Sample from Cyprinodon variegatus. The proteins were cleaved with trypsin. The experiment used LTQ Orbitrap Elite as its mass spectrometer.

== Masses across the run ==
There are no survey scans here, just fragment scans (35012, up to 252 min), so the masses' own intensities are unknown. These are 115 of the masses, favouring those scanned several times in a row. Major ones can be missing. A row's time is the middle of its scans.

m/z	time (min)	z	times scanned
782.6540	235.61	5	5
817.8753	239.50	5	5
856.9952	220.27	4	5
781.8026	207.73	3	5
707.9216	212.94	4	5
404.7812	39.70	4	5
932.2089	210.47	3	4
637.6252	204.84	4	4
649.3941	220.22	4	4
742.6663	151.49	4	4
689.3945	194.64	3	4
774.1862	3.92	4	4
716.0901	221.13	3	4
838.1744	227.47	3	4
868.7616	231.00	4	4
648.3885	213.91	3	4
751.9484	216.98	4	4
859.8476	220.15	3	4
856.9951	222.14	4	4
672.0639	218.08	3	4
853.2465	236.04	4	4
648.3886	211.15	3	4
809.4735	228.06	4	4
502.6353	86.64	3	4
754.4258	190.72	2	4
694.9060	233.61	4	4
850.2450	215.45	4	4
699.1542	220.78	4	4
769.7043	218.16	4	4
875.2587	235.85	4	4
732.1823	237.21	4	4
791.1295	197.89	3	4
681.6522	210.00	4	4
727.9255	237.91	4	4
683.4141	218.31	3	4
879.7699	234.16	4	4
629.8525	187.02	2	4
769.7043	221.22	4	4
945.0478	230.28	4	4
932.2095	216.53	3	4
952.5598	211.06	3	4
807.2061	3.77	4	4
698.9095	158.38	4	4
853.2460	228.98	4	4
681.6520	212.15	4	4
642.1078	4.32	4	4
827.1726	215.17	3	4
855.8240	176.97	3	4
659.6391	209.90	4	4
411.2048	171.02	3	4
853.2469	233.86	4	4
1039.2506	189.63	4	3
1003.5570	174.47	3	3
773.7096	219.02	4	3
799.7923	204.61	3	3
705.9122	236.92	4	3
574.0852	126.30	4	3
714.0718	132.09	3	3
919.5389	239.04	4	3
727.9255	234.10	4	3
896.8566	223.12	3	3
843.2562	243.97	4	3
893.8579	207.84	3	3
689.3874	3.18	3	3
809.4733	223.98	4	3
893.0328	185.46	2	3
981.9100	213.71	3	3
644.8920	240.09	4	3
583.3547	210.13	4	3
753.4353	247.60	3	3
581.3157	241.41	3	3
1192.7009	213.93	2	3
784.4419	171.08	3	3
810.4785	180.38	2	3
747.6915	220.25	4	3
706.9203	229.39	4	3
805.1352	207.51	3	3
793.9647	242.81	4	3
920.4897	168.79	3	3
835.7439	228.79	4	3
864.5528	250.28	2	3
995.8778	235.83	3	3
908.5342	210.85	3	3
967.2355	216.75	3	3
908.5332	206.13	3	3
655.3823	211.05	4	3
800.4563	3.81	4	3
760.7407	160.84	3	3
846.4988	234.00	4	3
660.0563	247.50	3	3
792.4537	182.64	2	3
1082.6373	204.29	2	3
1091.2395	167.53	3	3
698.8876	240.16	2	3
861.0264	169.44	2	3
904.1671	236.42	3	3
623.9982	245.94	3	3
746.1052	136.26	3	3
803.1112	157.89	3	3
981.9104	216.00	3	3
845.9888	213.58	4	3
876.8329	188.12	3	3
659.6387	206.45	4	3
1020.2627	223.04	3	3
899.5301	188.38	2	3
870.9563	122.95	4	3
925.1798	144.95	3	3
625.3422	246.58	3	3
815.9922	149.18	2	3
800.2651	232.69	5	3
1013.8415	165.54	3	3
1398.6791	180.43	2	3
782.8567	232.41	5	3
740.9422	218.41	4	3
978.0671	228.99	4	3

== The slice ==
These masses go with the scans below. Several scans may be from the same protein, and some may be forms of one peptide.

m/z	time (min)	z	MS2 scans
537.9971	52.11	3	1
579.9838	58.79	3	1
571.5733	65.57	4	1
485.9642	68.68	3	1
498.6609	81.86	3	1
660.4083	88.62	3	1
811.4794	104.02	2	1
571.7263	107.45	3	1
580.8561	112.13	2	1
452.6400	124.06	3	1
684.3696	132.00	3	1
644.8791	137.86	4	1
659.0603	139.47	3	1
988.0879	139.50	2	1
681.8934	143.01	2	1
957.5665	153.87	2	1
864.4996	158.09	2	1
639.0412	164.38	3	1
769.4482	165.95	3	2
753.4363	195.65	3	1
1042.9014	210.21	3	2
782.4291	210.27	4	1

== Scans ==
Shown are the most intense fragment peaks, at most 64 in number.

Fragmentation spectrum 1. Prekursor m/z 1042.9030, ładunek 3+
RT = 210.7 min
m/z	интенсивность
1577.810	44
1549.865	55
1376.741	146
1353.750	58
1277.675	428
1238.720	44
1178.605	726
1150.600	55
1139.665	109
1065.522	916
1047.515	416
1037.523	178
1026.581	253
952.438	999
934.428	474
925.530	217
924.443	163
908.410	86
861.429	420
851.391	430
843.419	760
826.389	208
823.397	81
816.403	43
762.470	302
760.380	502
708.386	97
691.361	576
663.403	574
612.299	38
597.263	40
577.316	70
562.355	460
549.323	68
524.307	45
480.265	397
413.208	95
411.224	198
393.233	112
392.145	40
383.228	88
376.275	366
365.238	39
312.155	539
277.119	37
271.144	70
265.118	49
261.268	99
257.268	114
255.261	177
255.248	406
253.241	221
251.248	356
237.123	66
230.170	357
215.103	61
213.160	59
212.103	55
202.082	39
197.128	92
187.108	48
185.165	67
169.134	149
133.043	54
Fragment ions: [(133.04, "imm C(cam)"), (169.13, "int PV-CO"), (185.17, "int LV-CO"), (187.11, "int VS"), (197.13, "int PV"), (202.08, "int SN"), (212.10, "int PN"), (213.16, "int LV"), (215.10, "int VD"), (230.17, "cleaved tag"), (237.12, "int TY-CO"), (265.12, "int TY"), (312.16, "int PVD"), (365.24, "a1"), (376.28, "y1"), (393.23, "b1"), (411.22, "int PVDV"), (480.27, "b2"), (524.31, "int PVDVL"), (549.32, "a3"), (562.36, "y2"), (577.32, "b3"), (663.40, "y3"), (691.36, "b4"), (762.47, "y4"), (823.40, "a5"), (851.39, "b5"), (924.44, "a6"), (925.53, "y5"), (934.43, "b6-H2O"), (952.44, "b6"), (1026.58, "y6"), (1037.52, "a7"), (1047.52, "b7-H2O"), (1065.52, "b7"), (1139.67, "y7"), (1178.61, "b8"), (1277.68, "b9"), (1353.75, "y9"), (1376.74, "b10"), (1577.81, "b12")]
Best candidate: [TMT6plex]-YSPNC[Carbamidomethyl]TILVVSNPVDVLTYVTWK[TMT6plex]
Probability correct: 99%
Runners-up: none close

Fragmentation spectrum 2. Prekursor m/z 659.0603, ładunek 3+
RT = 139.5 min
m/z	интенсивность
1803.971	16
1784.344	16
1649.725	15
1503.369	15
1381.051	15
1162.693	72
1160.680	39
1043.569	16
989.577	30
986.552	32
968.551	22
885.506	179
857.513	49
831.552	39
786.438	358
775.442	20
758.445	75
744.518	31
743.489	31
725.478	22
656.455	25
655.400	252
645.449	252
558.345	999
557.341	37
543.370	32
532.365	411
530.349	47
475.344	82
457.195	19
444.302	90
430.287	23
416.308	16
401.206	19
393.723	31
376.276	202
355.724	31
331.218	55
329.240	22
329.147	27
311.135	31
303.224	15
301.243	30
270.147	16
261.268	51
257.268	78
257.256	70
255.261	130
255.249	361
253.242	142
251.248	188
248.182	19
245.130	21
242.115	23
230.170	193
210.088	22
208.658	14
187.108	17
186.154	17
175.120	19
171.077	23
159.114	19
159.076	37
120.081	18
Fragment ions: [(159.08, "int TG"), (159.11, "int SV-CO"), (187.11, "int SV"), (230.17, "cleaved tag"), (303.22, "a1"), (331.22, "b1"), (376.28, "y1"), (416.31, "a2"), (444.30, "b2"), (475.34, "y2"), (530.35, "a3"), (532.37, "y3"), (558.35, "b3"), (645.45, "y4"), (655.40, "b4"), (744.52, "y5"), (758.45, "a5"), (786.44, "b5"), (831.55, "y6"), (857.51, "a6"), (885.51, "b6"), (968.55, "b7-H2O"), (986.55, "b7"), (1043.57, "b8")]
Best candidate: [TMT6plex]-TLNPMVTGTSVLGVK[TMT6plex]
Probability correct: 99%
Runners-up: none close

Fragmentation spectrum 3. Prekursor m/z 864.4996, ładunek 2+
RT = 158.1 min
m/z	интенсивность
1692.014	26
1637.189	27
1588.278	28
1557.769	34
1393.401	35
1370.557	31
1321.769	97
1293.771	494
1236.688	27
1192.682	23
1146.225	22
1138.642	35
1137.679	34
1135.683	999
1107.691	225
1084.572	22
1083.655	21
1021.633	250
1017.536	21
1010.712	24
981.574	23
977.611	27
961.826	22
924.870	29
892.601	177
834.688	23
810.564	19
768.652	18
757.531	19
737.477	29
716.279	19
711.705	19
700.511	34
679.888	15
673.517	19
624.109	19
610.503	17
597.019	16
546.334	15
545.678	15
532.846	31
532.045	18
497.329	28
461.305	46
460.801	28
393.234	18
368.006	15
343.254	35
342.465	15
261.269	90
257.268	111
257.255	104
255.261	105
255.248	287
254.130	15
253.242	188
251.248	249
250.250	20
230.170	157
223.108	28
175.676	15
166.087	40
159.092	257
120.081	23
Fragment ions: [(120.08, "imm F"), (159.09, "imm W"), (166.09, "y1"), (223.11, "y2"), (230.17, "cleaved tag"), (343.25, "b1"), (700.51, "b2"), (757.53, "b3"), (1021.63, "b5"), (1107.69, "a6"), (1135.68, "b6"), (1293.77, "a7"), (1321.77, "b7")]
Best candidate: [TMT6plex]-LK[TMT6plex]GYTNWAIGF
Probability correct: 99%
Runners-up: none close

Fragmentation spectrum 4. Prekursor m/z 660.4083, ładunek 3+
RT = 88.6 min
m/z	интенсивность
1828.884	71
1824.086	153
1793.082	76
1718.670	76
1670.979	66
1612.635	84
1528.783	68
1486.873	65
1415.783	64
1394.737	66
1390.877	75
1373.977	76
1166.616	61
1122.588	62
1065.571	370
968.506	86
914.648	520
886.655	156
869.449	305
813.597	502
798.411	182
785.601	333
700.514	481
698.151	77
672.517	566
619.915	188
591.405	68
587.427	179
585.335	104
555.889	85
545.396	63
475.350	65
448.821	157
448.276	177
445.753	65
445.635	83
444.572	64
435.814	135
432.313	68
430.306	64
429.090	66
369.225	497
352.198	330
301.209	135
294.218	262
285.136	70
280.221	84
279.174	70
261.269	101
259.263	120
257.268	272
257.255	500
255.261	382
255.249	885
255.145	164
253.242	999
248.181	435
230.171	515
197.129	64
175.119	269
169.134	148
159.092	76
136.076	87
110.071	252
Fragment ions: [(169.13, "int PV-CO"), (175.12, "y1"), (197.13, "int PV"), (230.17, "cleaved tag"), (255.15, "y2-NH3"), (294.22, "b1²⁺"), (352.20, "y3-NH3"), (369.23, "y3"), (448.82, "b4-H2O²⁺"), (555.89, "b6²⁺"), (587.43, "b1"), (591.41, "b7²⁺"), (619.92, "b8²⁺"), (672.52, "a2"), (700.51, "b2"), (785.60, "a3"), (798.41, "y8"), (813.60, "b3"), (869.45, "y9"), (886.66, "a4"), (914.65, "b4"), (1065.57, "y11"), (1166.62, "y12")]
Best candidate: [TMT6plex]-K[TMT6plex]LITPVAGATAEPPR
Probability correct: 99%
Runners-up: none close

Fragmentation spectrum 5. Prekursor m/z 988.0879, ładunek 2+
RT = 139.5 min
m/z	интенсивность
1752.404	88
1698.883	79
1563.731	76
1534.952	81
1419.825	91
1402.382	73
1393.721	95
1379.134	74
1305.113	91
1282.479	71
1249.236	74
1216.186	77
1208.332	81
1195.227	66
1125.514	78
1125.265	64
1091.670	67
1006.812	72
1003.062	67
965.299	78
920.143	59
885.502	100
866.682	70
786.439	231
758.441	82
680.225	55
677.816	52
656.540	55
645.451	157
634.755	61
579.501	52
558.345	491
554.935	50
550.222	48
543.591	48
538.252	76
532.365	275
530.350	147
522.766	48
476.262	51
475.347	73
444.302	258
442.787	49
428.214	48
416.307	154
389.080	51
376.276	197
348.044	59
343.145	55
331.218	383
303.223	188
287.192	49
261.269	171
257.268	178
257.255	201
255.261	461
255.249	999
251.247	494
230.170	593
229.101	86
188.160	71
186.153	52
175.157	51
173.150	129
The same neutral mass as scan 2, in a different charge state and at about the same time. The peaks in common include scan 2's b2, b3, b5, b6, y1, y2, y3 and y4.
Fragment ions: [(230.17, "cleaved tag"), (303.22, "a1"), (331.22, "b1"), (343.15, "int NPM"), (376.28, "y1"), (416.31, "a2"), (444.30, "b2"), (475.35, "y2"), (530.35, "a3"), (532.37, "y3"), (558.35, "b3"), (645.45, "y4"), (758.44, "a5"), (786.44, "b5"), (885.50, "b6")]
Best candidate: [TMT6plex]-TLNPMVTGTSVLGVK[TMT6plex]
Probability correct: 99%
Runners-up: none close

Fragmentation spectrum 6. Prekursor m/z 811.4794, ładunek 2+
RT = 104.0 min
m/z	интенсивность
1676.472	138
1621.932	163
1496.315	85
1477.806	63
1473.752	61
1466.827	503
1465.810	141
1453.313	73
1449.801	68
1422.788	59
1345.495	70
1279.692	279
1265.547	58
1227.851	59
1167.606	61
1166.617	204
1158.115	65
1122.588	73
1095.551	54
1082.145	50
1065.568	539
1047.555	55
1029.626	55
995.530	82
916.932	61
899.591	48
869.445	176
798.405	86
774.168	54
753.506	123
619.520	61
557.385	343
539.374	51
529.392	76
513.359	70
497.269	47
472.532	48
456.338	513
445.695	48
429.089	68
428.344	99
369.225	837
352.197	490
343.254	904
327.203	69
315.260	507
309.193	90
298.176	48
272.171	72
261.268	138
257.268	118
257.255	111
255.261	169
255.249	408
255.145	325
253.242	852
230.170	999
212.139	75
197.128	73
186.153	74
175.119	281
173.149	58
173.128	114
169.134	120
Compared with scan 4, the neutral mass is about 357.26 Da lighter. Shared peaks include scan 4's y1, y3, y8, y9, y11 and y12. Moved by the same mass: that scan's b2 to 343.25 (b1 here), b3 to 456.34 (b2 here), b4 to 557.39 (b3 here).
Fragment ions: [(169.13, "int PV-CO"), (175.12, "y1"), (197.13, "int PV"), (230.17, "cleaved tag"), (255.15, "y2-NH3"), (272.17, "y2"), (298.18, "int TPV"), (315.26, "a1"), (343.25, "b1"), (352.20, "y3-NH3"), (369.23, "y3"), (428.34, "a2"), (456.34, "b2"), (497.27, "int PVAGAT"), (529.39, "a3"), (539.37, "b3-H2O"), (557.39, "b3"), (753.51, "b5"), (798.41, "y8"), (869.45, "y9"), (1047.56, "y11-H2O"), (1065.57, "y11"), (1166.62, "y12"), (1279.69, "y13")]
Best candidate: [TMT6plex]-LITPVAGATAEPPR
Probability correct: 99%
Runners-up: none close

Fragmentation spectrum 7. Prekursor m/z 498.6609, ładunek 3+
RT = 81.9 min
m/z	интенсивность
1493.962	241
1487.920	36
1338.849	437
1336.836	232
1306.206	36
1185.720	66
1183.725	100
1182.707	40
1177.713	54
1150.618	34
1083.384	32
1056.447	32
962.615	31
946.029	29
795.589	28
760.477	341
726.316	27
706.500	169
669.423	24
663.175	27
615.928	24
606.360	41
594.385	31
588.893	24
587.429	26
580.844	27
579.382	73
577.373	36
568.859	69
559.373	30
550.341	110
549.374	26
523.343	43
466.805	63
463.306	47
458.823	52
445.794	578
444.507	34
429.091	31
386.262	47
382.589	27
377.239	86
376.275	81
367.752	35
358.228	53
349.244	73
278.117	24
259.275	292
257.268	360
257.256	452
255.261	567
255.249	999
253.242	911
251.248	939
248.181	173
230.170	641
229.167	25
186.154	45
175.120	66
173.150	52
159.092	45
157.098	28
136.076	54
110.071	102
Fragment ions: [(230.17, "cleaved tag"), (349.24, "a1"), (367.75, "b2²⁺"), (376.28, "y1"), (377.24, "b1"), (463.31, "y2"), (550.34, "y3"), (559.37, "y6²⁺"), (706.50, "a2"), (760.48, "y5"), (1493.96, "precursor")]
Best candidate: [TMT6plex]-FK[TMT6plex]PLSSK[TMT6plex]
Probability correct: 60%
Runners-up: none close

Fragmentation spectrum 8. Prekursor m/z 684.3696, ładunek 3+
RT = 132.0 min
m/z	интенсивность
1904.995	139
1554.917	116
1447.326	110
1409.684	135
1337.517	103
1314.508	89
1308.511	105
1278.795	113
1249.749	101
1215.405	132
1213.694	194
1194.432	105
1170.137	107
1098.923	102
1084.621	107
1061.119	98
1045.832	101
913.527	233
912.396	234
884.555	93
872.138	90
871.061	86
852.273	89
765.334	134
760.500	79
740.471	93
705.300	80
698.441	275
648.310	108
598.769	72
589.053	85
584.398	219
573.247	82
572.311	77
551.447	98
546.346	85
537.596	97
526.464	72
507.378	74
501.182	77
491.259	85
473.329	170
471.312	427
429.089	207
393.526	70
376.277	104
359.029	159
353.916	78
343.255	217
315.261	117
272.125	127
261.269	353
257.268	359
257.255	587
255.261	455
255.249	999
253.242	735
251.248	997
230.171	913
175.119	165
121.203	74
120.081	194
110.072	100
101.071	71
Fragment ions: [(101.07, "imm Q"), (120.08, "imm F"), (175.12, "y1"), (230.17, "cleaved tag"), (315.26, "a1"), (343.26, "b1"), (471.31, "b2"), (491.26, "y4"), (584.40, "b3"), (698.44, "b4"), (765.33, "y6"), (912.40, "y7"), (913.53, "b6")]
Best candidate: [TMT6plex]-LQINQSIIFC[Carbamidomethyl]NSTQR
Probability correct: 99%
Runners-up: none close

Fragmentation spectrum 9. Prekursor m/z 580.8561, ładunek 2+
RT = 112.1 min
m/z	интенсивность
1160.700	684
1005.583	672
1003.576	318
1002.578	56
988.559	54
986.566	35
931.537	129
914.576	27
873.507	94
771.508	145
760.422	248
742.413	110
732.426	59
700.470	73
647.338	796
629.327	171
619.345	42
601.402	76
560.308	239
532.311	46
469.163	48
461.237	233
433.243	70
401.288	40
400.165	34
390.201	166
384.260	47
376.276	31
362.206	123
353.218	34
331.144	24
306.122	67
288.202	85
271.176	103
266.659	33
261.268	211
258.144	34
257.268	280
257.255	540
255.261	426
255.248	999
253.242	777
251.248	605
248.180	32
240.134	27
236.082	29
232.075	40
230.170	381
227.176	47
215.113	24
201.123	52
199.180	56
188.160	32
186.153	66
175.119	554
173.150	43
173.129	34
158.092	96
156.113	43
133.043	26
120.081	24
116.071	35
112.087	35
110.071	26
Fragment ions: [(112.09, "imm R-NH3"), (133.04, "imm C(cam)"), (158.09, "y1-NH3"), (175.12, "y1"), (230.17, "cleaved tag"), (240.13, "int AVS-H2O"), (258.14, "int AVS"), (271.18, "y2-NH3"), (288.20, "y2"), (362.21, "a1"), (384.26, "y3-NH3"), (390.20, "b1"), (401.29, "y3"), (433.24, "a2"), (461.24, "b2"), (532.31, "a3"), (560.31, "b3"), (601.40, "y5"), (619.35, "a4"), (629.33, "b4-H2O"), (647.34, "b4"), (700.47, "y6"), (732.43, "a5"), (742.41, "b5-H2O"), (760.42, "b5"), (771.51, "y7"), (873.51, "b6"), (1160.70, "precursor")]
Best candidate: [TMT6plex]-C[Carbamidomethyl]AVSILLR
Probability correct: 99%
Runners-up: none close

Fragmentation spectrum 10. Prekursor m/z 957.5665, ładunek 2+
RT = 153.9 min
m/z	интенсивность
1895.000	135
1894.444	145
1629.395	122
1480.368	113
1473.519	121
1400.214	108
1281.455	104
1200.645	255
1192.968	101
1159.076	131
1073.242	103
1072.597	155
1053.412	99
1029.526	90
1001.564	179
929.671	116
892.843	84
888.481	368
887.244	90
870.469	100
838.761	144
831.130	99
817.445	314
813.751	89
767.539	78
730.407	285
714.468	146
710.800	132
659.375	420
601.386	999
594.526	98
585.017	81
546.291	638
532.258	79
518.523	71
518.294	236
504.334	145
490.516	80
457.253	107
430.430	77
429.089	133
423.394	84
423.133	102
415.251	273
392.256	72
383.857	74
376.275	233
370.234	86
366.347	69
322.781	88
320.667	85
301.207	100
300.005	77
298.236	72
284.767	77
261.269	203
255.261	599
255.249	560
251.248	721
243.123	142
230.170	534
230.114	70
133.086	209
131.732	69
Fragment ions: [(230.11, "int ASA"), (230.17, "cleaved tag"), (301.21, "b1"), (376.28, "y1"), (415.25, "b2"), (504.33, "y2"), (518.29, "a3"), (546.29, "b3"), (601.39, "y3"), (659.38, "b4"), (714.47, "y4"), (730.41, "b5"), (817.45, "b6"), (870.47, "b7-H2O"), (888.48, "b7"), (1001.56, "b8"), (1072.60, "b9")]
Best candidate: [TMT6plex]-ANMIASALAQIPQK[TMT6plex]
Probability correct: 99%
Runners-up: none close

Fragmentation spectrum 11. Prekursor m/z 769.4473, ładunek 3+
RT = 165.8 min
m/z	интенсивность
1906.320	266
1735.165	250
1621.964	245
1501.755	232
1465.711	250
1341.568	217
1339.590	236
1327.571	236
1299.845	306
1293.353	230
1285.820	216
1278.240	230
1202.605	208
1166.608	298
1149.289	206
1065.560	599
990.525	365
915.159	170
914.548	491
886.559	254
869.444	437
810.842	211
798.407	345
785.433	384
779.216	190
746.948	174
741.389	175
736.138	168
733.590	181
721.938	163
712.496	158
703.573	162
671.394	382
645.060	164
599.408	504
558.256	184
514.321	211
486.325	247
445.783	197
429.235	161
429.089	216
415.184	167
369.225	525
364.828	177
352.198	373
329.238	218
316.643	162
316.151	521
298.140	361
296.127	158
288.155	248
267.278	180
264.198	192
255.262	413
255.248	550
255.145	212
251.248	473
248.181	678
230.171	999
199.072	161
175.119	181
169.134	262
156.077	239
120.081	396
Against scan 4, the neutral mass is about 327.12 Da heavier. Recurring here: that scan's y1, y3, y8, y9, y11 and y12. Shifted by that mass: that scan's b1 to 914.55 (b6 here).
Fragment ions: [(175.12, "y1"), (199.07, "b2-H2O"), (230.17, "cleaved tag"), (255.15, "y2-NH3"), (288.16, "a3"), (298.14, "b3-H2O"), (316.15, "b3"), (352.20, "y3-NH3"), (369.23, "y3"), (429.24, "b4"), (514.32, "b7²⁺"), (599.41, "int LQK[TMT6plex]"), (712.50, "int LQK[TMT6plex]L"), (741.39, "y7"), (798.41, "y8"), (869.44, "y9"), (886.56, "a6"), (914.55, "b6"), (1065.56, "y11"), (1166.61, "y12")]
Best candidate: [Acetyl]-SSVLQK[TMT6plex]LITPVAGATAEPPR
Probability correct: 99%
Runners-up: none close

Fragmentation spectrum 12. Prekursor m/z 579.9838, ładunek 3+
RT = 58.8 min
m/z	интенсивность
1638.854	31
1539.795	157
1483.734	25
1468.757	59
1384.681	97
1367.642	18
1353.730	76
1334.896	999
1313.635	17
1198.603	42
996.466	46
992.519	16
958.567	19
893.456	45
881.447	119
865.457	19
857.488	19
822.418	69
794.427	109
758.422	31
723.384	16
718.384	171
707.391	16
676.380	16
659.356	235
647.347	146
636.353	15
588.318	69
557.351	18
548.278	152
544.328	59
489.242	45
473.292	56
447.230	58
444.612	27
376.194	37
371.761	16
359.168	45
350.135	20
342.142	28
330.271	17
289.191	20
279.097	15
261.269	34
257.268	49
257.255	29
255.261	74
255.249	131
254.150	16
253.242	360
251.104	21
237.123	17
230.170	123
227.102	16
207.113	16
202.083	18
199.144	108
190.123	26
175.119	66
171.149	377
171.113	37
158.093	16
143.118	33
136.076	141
Fragment ions: [(136.08, "imm Y"), (158.09, "y1-NH3"), (171.15, "a2"), (175.12, "y1"), (199.14, "b2"), (230.17, "cleaved tag"), (350.14, "int DYA"), (359.17, "y3-NH3"), (376.19, "y3"), (447.23, "y4"), (544.33, "int ADK[TMT6plex]"), (548.28, "y5"), (588.32, "int DK[TMT6plex]D"), (636.35, "int K[TMT6plex]DY"), (647.35, "y6"), (659.36, "int ADK[TMT6plex]D"), (707.39, "int K[TMT6plex]DYA"), (718.38, "y7"), (857.49, "b6"), (881.45, "y8"), (996.47, "y9"), (1353.73, "y10"), (1468.76, "y11"), (1539.80, "y12"), (1638.85, "y13")]
Best candidate: VVADK[TMT6plex]DYAVTANSR
Probability correct: 99%
Runners-up: none close

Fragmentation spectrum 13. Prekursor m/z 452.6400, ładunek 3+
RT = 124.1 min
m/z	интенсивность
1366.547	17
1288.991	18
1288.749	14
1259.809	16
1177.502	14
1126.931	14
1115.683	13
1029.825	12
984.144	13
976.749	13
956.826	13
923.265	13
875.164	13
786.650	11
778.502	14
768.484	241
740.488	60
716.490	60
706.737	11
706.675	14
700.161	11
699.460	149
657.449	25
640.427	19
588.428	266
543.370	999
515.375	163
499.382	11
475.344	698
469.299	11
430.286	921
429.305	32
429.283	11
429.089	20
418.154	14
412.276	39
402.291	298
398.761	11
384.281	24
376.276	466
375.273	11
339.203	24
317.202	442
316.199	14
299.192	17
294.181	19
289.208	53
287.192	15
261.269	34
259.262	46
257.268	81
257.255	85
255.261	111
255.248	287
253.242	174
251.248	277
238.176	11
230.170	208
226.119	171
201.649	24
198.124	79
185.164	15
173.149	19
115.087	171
Fragment ions: [(198.12, "int PQ-CO"), (226.12, "int PQ"), (230.17, "cleaved tag"), (238.18, "y2²⁺"), (289.21, "a1"), (317.20, "b1"), (339.20, "int IPQ"), (376.28, "y1"), (398.76, "y5-NH3²⁺"), (402.29, "a2"), (412.28, "b2-H2O"), (430.29, "b2"), (475.34, "y2"), (515.38, "a3"), (543.37, "b3"), (588.43, "y3"), (640.43, "b4"), (699.46, "y4-NH3"), (716.49, "y4"), (740.49, "a5"), (768.48, "b5")]
Best candidate: [TMT6plex]-SIIPQIVK[TMT6plex]
Probability correct: 99%
Runners-up: none close

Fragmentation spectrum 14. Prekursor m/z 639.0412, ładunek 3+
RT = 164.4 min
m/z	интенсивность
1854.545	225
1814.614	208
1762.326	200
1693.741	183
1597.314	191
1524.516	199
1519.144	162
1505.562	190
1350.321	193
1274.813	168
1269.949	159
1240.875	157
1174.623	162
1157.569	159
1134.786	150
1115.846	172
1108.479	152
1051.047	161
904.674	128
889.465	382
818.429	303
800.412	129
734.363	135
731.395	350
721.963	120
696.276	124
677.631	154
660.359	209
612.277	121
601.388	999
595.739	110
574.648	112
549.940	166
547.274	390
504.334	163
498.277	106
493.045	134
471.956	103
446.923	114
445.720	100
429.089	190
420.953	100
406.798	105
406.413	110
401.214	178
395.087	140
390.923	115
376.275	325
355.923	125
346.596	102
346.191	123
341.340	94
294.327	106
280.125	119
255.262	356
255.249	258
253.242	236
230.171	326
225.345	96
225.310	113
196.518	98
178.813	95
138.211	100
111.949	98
Relative to scan 10, this peptide measures about 0.98 Da heavier. Recurring here: that scan's y1, y2 and y3. Moved by the same mass: scan 10's b3 to 547.27, b4 to 660.36, b5 to 731.40, b6 to 818.43, b7 to 889.47.
Fragment ions: [(230.17, "cleaved tag"), (376.28, "y1"), (504.33, "y2"), (547.27, "b3"), (601.39, "y3"), (660.36, "b4"), (731.40, "b5"), (800.41, "b6-H2O"), (818.43, "b6"), (889.47, "b7")]
Best candidate: [TMT6plex]-AN[Deamidated]MIASALAQIPQK[TMT6plex]
Probability correct: 95%
Runners-up: none close

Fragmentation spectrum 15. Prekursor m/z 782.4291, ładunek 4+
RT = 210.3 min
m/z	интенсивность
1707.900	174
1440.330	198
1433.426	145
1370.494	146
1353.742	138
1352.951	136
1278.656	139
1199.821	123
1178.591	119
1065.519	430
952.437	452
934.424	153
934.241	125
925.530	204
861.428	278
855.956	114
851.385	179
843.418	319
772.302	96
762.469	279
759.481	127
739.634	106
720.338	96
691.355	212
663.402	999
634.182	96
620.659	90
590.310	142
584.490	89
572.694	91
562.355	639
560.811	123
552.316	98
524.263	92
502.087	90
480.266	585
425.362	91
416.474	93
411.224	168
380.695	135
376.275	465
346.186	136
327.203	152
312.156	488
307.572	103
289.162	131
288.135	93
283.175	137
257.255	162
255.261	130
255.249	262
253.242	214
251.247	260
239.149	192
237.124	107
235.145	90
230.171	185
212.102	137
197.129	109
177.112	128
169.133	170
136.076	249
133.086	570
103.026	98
The same neutral mass as scan 1, in a different charge state and at about the same time. Recurring here: scan 1's b7, b8, y1, y2, y3, y4, y5 and y9.
Fragment ions: [(136.08, "imm Y"), (230.17, "cleaved tag"), (312.16, "int PVD"), (376.28, "y1"), (411.22, "int PVDV"), (480.27, "b2"), (562.36, "y2"), (663.40, "y3"), (691.36, "b4"), (762.47, "y4"), (851.39, "b5"), (925.53, "y5"), (934.42, "b6-H2O"), (952.44, "b6"), (1065.52, "b7"), (1178.59, "b8"), (1353.74, "y9")]
Best candidate: [TMT6plex]-YSPNC[Carbamidomethyl]TILVVSNPVDVLTYVTWK[TMT6plex]
Probability correct: 99%
Runners-up: none close

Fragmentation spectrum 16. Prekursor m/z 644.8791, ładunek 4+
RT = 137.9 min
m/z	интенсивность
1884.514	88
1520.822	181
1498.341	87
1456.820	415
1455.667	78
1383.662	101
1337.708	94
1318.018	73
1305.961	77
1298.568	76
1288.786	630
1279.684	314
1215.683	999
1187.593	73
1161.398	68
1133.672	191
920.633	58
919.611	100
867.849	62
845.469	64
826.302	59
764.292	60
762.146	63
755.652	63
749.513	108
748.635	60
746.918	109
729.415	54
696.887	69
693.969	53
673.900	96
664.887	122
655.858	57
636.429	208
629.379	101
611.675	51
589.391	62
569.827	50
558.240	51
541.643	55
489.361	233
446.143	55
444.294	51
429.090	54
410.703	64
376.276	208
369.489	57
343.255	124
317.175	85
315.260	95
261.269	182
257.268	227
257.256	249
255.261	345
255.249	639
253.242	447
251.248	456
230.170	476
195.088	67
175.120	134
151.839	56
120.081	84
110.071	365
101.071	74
Fragment ions: [(101.07, "imm Q"), (110.07, "imm H"), (120.08, "imm F"), (230.17, "cleaved tag"), (315.26, "a1"), (343.26, "b1"), (376.28, "y1"), (489.36, "y2"), (636.43, "y3"), (696.89, "b8²⁺"), (749.51, "y4"), (919.61, "y6"), (1215.68, "b7-CH4SO"), (1279.68, "b7"), (1456.82, "b9-CH4SO"), (1520.82, "b9")]
Best candidate: [TMT6plex]-LK[TMT6plex]GEM[Oxidation]MDLQHGLLFLK[TMT6plex]
Probability correct: 65%
Runners-up: [TMT6plex]-LK[TMT6plex]GEMM[Oxidation]DLQHGLLFLK[TMT6plex] 30%

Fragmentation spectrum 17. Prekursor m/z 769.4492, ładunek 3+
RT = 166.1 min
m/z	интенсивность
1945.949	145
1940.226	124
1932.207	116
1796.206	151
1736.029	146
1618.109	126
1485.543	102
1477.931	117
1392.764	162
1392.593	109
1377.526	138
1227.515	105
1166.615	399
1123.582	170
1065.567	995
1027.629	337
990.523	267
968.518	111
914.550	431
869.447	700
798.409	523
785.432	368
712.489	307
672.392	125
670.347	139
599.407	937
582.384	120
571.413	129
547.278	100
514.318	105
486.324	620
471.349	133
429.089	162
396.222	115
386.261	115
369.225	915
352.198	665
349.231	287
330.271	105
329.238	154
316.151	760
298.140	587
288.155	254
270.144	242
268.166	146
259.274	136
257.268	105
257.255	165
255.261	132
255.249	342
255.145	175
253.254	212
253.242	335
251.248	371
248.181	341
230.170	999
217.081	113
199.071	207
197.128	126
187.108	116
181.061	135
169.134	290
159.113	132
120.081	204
The same precursor as scan 11 and at about the same time. Shared peaks include scan 11's b3, b6, b7²⁺, y3, y8, y9, y11 and y12.
Fragment ions: [(159.11, "int SV-CO"), (169.13, "int PV-CO"), (187.11, "int SV"), (197.13, "int PV"), (199.07, "b2-H2O"), (217.08, "b2"), (230.17, "cleaved tag"), (255.15, "y2-NH3"), (268.17, "int PVA"), (288.16, "a3"), (298.14, "b3-H2O"), (316.15, "b3"), (352.20, "y3-NH3"), (369.23, "y3"), (396.22, "int PVAGA"), (471.35, "int K[TMT6plex]L"), (486.32, "int QK[TMT6plex]"), (514.32, "b7²⁺"), (599.41, "int LQK[TMT6plex]"), (670.35, "y6"), (712.49, "int LQK[TMT6plex]L"), (798.41, "y8"), (869.45, "y9"), (914.55, "b6"), (968.52, "y10"), (1027.63, "b7"), (1065.57, "y11"), (1166.62, "y12"), (1392.76, "y14")]
Best candidate: [Acetyl]-SSVLQK[TMT6plex]LITPVAGATAEPPR
Probability correct: 99%
Runners-up: none close

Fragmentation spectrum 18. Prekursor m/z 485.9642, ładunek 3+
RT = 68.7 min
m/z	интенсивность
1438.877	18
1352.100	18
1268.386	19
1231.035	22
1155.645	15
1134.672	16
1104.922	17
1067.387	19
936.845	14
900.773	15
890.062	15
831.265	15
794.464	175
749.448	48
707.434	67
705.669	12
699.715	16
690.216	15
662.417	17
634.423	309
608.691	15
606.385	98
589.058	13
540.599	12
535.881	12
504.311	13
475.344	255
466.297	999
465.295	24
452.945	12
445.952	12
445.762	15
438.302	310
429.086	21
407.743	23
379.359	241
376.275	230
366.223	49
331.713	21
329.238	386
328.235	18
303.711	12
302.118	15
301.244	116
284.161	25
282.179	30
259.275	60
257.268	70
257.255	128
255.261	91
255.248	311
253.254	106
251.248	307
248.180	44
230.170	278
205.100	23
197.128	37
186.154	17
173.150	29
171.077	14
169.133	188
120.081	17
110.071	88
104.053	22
Fragment ions: [(104.05, "imm M"), (110.07, "imm H"), (169.13, "int PV-CO"), (197.13, "int PV"), (230.17, "cleaved tag"), (282.18, "b3²⁺"), (284.16, "int PVS"), (301.24, "a1"), (329.24, "b1"), (331.71, "b4²⁺"), (366.22, "b5-H2O²⁺"), (376.28, "y1"), (438.30, "a2"), (466.30, "b2"), (475.34, "y2"), (606.39, "y3"), (634.42, "a4"), (662.42, "b4"), (707.43, "y4"), (749.45, "b5"), (794.46, "y5")]
Best candidate: [TMT6plex]-VHPVSTMVK[TMT6plex]
Probability correct: 99%
Runners-up: none close

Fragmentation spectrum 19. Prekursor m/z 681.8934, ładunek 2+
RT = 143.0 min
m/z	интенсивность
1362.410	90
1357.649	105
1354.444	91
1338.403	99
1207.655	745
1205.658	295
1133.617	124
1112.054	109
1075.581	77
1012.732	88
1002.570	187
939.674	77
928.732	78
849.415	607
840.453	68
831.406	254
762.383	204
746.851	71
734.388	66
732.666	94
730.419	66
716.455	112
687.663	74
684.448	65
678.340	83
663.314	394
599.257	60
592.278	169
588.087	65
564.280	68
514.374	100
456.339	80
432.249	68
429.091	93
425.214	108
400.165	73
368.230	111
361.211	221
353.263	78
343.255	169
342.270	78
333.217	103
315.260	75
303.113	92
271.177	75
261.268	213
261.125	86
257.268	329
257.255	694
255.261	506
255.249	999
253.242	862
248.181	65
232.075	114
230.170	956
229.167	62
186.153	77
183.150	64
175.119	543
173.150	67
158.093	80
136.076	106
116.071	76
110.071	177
Relative to scan 9, this peptide measures about 202.07 Da heavier. The peaks in common include scan 9's y1. Shifted by that mass: scan 9's b1 to 592.28 (b3 here), b2 to 663.31 (b4 here), b3 to 762.38 (b5 here), b4 to 849.42 (b6 here), b6 to 1075.58 (b8 here).
Fragment ions: [(158.09, "y1-NH3"), (175.12, "y1"), (230.17, "cleaved tag"), (271.18, "y2-NH3"), (303.11, "int AC[Carbamidomethyl]A"), (333.22, "a1"), (361.21, "b1"), (432.25, "b2"), (514.37, "y4"), (564.28, "a3"), (592.28, "b3"), (663.31, "b4"), (734.39, "a5"), (762.38, "b5"), (831.41, "b6-H2O"), (849.42, "b6"), (1002.57, "y9"), (1075.58, "b8")]
Best candidate: [TMT6plex]-MAC[Carbamidomethyl]AVSILLR
Probability correct: 99%
Runners-up: none close

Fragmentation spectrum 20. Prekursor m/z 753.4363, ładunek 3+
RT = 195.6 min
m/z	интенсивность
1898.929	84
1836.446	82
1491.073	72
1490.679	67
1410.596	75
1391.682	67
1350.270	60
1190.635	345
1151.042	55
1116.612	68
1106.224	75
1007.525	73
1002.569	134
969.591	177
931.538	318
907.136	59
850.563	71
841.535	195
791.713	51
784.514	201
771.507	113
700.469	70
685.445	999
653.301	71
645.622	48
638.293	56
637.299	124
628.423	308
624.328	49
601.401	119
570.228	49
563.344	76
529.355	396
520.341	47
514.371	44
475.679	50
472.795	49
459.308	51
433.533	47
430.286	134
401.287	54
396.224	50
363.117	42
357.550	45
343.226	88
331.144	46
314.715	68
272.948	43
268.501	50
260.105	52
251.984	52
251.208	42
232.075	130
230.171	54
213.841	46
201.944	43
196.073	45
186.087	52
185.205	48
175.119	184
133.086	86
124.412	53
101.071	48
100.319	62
Compared with scan 19, the neutral mass is about 895.51 Da heavier. Recurring here: scan 19's y1, y4 and y9.
Fragment ions: [(101.07, "imm Q"), (175.12, "y1"), (186.09, "int GQ"), (230.17, "cleaved tag"), (232.08, "int AC[Carbamidomethyl]"), (260.11, "int GMA"), (331.14, "int C[Carbamidomethyl]AV"), (363.12, "int MAC[Carbamidomethyl]"), (401.29, "y3"), (430.29, "b2"), (514.37, "y4"), (529.36, "b3"), (601.40, "y5"), (628.42, "b4"), (685.45, "b5"), (700.47, "y6"), (771.51, "y7"), (784.51, "b6"), (841.54, "b7"), (931.54, "y8"), (969.59, "b8"), (1002.57, "y9"), (1190.64, "y11")]
Best candidate: [TMT6plex]-VTVVGVGQVGMAC[Carbamidomethyl]AVSILLR
Probability correct: 99%
Runners-up: none close

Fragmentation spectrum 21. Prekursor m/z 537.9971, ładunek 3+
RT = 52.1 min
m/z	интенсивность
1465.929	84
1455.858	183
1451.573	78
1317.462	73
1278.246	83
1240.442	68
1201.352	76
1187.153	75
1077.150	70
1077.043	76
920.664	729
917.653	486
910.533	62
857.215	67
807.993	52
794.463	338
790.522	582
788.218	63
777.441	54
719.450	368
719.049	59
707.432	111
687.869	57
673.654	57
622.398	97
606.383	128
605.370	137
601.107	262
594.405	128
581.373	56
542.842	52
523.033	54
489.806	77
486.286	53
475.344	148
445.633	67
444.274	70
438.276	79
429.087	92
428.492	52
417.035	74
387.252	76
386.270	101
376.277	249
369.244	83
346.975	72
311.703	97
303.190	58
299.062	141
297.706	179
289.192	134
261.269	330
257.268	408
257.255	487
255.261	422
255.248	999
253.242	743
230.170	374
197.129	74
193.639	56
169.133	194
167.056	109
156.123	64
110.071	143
Against scan 18, this peptide measures about 156.10 Da heavier. Recurring here: scan 18's y1, y2, y3, y4 and y5. Moved by the same mass: that scan's b2 to 622.40 (b3 here).
Fragment ions: [(110.07, "imm H"), (193.64, "b1²⁺"), (230.17, "cleaved tag"), (303.19, "b3-NH3²⁺"), (311.70, "b3²⁺"), (376.28, "y1"), (386.27, "b1"), (444.27, "b6-H2O²⁺"), (475.34, "y2"), (594.41, "a3"), (605.37, "b3-NH3"), (606.38, "y3"), (622.40, "b3"), (707.43, "y4"), (719.45, "b4"), (777.44, "y5-NH3"), (794.46, "y5")]
Best candidate: [TMT6plex]-RVHPVSTMVK[TMT6plex]
Probability correct: 99%
Runners-up: none close

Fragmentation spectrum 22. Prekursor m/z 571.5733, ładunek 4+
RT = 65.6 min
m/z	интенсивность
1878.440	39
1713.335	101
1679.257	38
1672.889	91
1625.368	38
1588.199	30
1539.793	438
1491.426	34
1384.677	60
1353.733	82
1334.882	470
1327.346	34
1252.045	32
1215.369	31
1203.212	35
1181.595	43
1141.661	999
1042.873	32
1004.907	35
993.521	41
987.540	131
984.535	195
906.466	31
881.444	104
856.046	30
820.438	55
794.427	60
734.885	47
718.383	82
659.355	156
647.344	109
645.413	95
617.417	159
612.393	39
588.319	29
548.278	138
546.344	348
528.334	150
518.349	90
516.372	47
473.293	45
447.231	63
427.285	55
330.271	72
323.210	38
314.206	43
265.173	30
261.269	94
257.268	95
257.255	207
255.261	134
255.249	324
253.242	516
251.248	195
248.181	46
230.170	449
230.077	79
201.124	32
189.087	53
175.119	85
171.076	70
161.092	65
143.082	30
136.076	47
Compared with scan 12, the neutral mass is about 545.33 Da heavier. Recurring here: scan 12's y1, y4, y5, y6, y7, y8, y10 and y12.
Fragment ions: [(136.08, "imm Y"), (161.09, "a2"), (171.08, "b2-H2O"), (175.12, "y1"), (189.09, "b2"), (230.17, "cleaved tag"), (314.21, "b4-H2O²⁺"), (323.21, "b4²⁺"), (447.23, "y4"), (518.35, "a3"), (528.33, "b3-H2O"), (546.34, "b3"), (548.28, "y5"), (588.32, "int DK[TMT6plex]D"), (617.42, "a4"), (645.41, "b4"), (647.34, "y6"), (659.36, "int ADK[TMT6plex]D"), (718.38, "y7"), (734.89, "y11²⁺"), (881.44, "y8"), (1353.73, "y10"), (1539.79, "y12")]
Best candidate: TSK[TMT6plex]VVADK[TMT6plex]DYAVTANSR
Probability correct: 99%
Runners-up: none close

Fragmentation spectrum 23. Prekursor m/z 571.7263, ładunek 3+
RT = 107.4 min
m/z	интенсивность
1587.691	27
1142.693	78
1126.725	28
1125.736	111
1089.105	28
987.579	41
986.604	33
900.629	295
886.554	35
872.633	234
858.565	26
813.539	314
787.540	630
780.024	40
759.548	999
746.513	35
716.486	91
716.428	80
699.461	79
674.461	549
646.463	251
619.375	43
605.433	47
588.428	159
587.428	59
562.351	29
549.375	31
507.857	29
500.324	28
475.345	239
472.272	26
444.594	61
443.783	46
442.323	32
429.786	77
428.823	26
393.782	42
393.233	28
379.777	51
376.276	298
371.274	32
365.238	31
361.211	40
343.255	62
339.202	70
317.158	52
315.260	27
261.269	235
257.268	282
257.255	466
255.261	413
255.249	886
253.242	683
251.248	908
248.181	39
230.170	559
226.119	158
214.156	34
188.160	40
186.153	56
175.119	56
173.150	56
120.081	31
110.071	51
Relative to scan 13, the neutral mass is about 357.26 Da heavier. Shared peaks include scan 13's y1, y2, y3 and y4. Moved by the same mass: that scan's b1 to 674.46 (b2 here), b2 to 787.54 (b3 here), b3 to 900.63 (b4 here), b5 to 1125.74 (b6 here).
Fragment ions: [(230.17, "cleaved tag"), (339.20, "int IPQ"), (376.28, "y1"), (475.35, "y2"), (587.43, "b1"), (588.43, "y3"), (646.46, "a2"), (674.46, "b2"), (699.46, "y4-NH3"), (716.49, "y4"), (759.55, "a3"), (787.54, "b3"), (813.54, "y5"), (872.63, "a4"), (900.63, "b4"), (1125.74, "b6")]
Best candidate: [TMT6plex]-K[TMT6plex]SIIPQIVK[TMT6plex]
Probability correct: 99%
Runners-up: none close

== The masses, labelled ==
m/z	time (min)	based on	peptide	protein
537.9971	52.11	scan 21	[TMT6plex]-RVHPVSTMVK[TMT6plex]	L-lactate dehydrogenase (A0A3Q2GQM8)
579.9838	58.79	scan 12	VVADK[TMT6plex]DYAVTANSR	L-lactate dehydrogenase (A0A3Q2GQM8)
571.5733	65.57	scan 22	TSK[TMT6plex]VVADK[TMT6plex]DYAVTANSR	L-lactate dehydrogenase (A0A3Q2GQM8)
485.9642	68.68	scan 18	[TMT6plex]-VHPVSTMVK[TMT6plex]	L-lactate dehydrogenase (A0A3Q2GQM8)
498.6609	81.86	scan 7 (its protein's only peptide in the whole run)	[TMT6plex]-FK[TMT6plex]PLSSK[TMT6plex] (uncertain)	Si:dkey-122a22.2 (A0A3Q2DYQ6), if the peptide is right (rests on one peptide)
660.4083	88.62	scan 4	[TMT6plex]-K[TMT6plex]LITPVAGATAEPPR	L-lactate dehydrogenase (A0A3Q2GQM8)
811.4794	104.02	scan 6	[TMT6plex]-LITPVAGATAEPPR	L-lactate dehydrogenase (A0A3Q2GQM8)
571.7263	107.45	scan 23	[TMT6plex]-K[TMT6plex]SIIPQIVK[TMT6plex]	L-lactate dehydrogenase (A0A3Q2GQM8)
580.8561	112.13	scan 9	[TMT6plex]-C[Carbamidomethyl]AVSILLR	L-lactate dehydrogenase (A0A3Q2GQM8)
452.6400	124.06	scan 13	[TMT6plex]-SIIPQIVK[TMT6plex]	L-lactate dehydrogenase (A0A3Q2GQM8)
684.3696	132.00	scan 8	[TMT6plex]-LQINQSIIFC[Carbamidomethyl]NSTQR	RNA helicase (A0A3Q2E158)
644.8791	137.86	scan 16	[TMT6plex]-LK[TMT6plex]GEM[Oxidation]MDLQHGLLFLK[TMT6plex] (site uncertain)	L-lactate dehydrogenase (A0A3Q2GQM8)
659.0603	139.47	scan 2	[TMT6plex]-TLNPMVTGTSVLGVK[TMT6plex]	Proteasome subunit beta (A0A3Q2C918)
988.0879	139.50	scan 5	[TMT6plex]-TLNPMVTGTSVLGVK[TMT6plex]	Proteasome subunit beta (A0A3Q2C918)
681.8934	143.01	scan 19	[TMT6plex]-MAC[Carbamidomethyl]AVSILLR	L-lactate dehydrogenase (A0A3Q2GQM8)
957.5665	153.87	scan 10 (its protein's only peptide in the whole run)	[TMT6plex]-ANMIASALAQIPQK[TMT6plex]	UDP-glucuronosyltransferase (A0A3Q2D3K9) (rests on one peptide)
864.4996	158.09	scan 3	[TMT6plex]-LK[TMT6plex]GYTNWAIGF	L-lactate dehydrogenase (A0A3Q2GQM8)
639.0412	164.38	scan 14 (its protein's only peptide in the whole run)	[TMT6plex]-AN[Deamidated]MIASALAQIPQK[TMT6plex]	UDP-glucuronosyltransferase (A0A3Q2D3K9) (rests on one peptide)
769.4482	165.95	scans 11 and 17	[Acetyl]-SSVLQK[TMT6plex]LITPVAGATAEPPR	L-lactate dehydrogenase (A0A3Q2GQM8)
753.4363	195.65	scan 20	[TMT6plex]-VTVVGVGQVGMAC[Carbamidomethyl]AVSILLR	L-lactate dehydrogenase (A0A3Q2GQM8)
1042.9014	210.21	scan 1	[TMT6plex]-YSPNC[Carbamidomethyl]TILVVSNPVDVLTYVTWK[TMT6plex]	L-lactate dehydrogenase (A0A3Q2GQM8)
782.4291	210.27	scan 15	[TMT6plex]-YSPNC[Carbamidomethyl]TILVVSNPVDVLTYVTWK[TMT6plex]	L-lactate dehydrogenase (A0A3Q2GQM8)

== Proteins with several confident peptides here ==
- Scans 1, 3, 4, 6, 9, 11, 12, 13, 15, 16, 17, 18, 19, 20, 21, 22 and 23: 15 peptides of L-lactate dehydrogenase (A0A3Q2GQM8). These scans cover residues 2-21, 24-43, 59-91, 119-150, 245-255 and 270-279 of its 334 residues.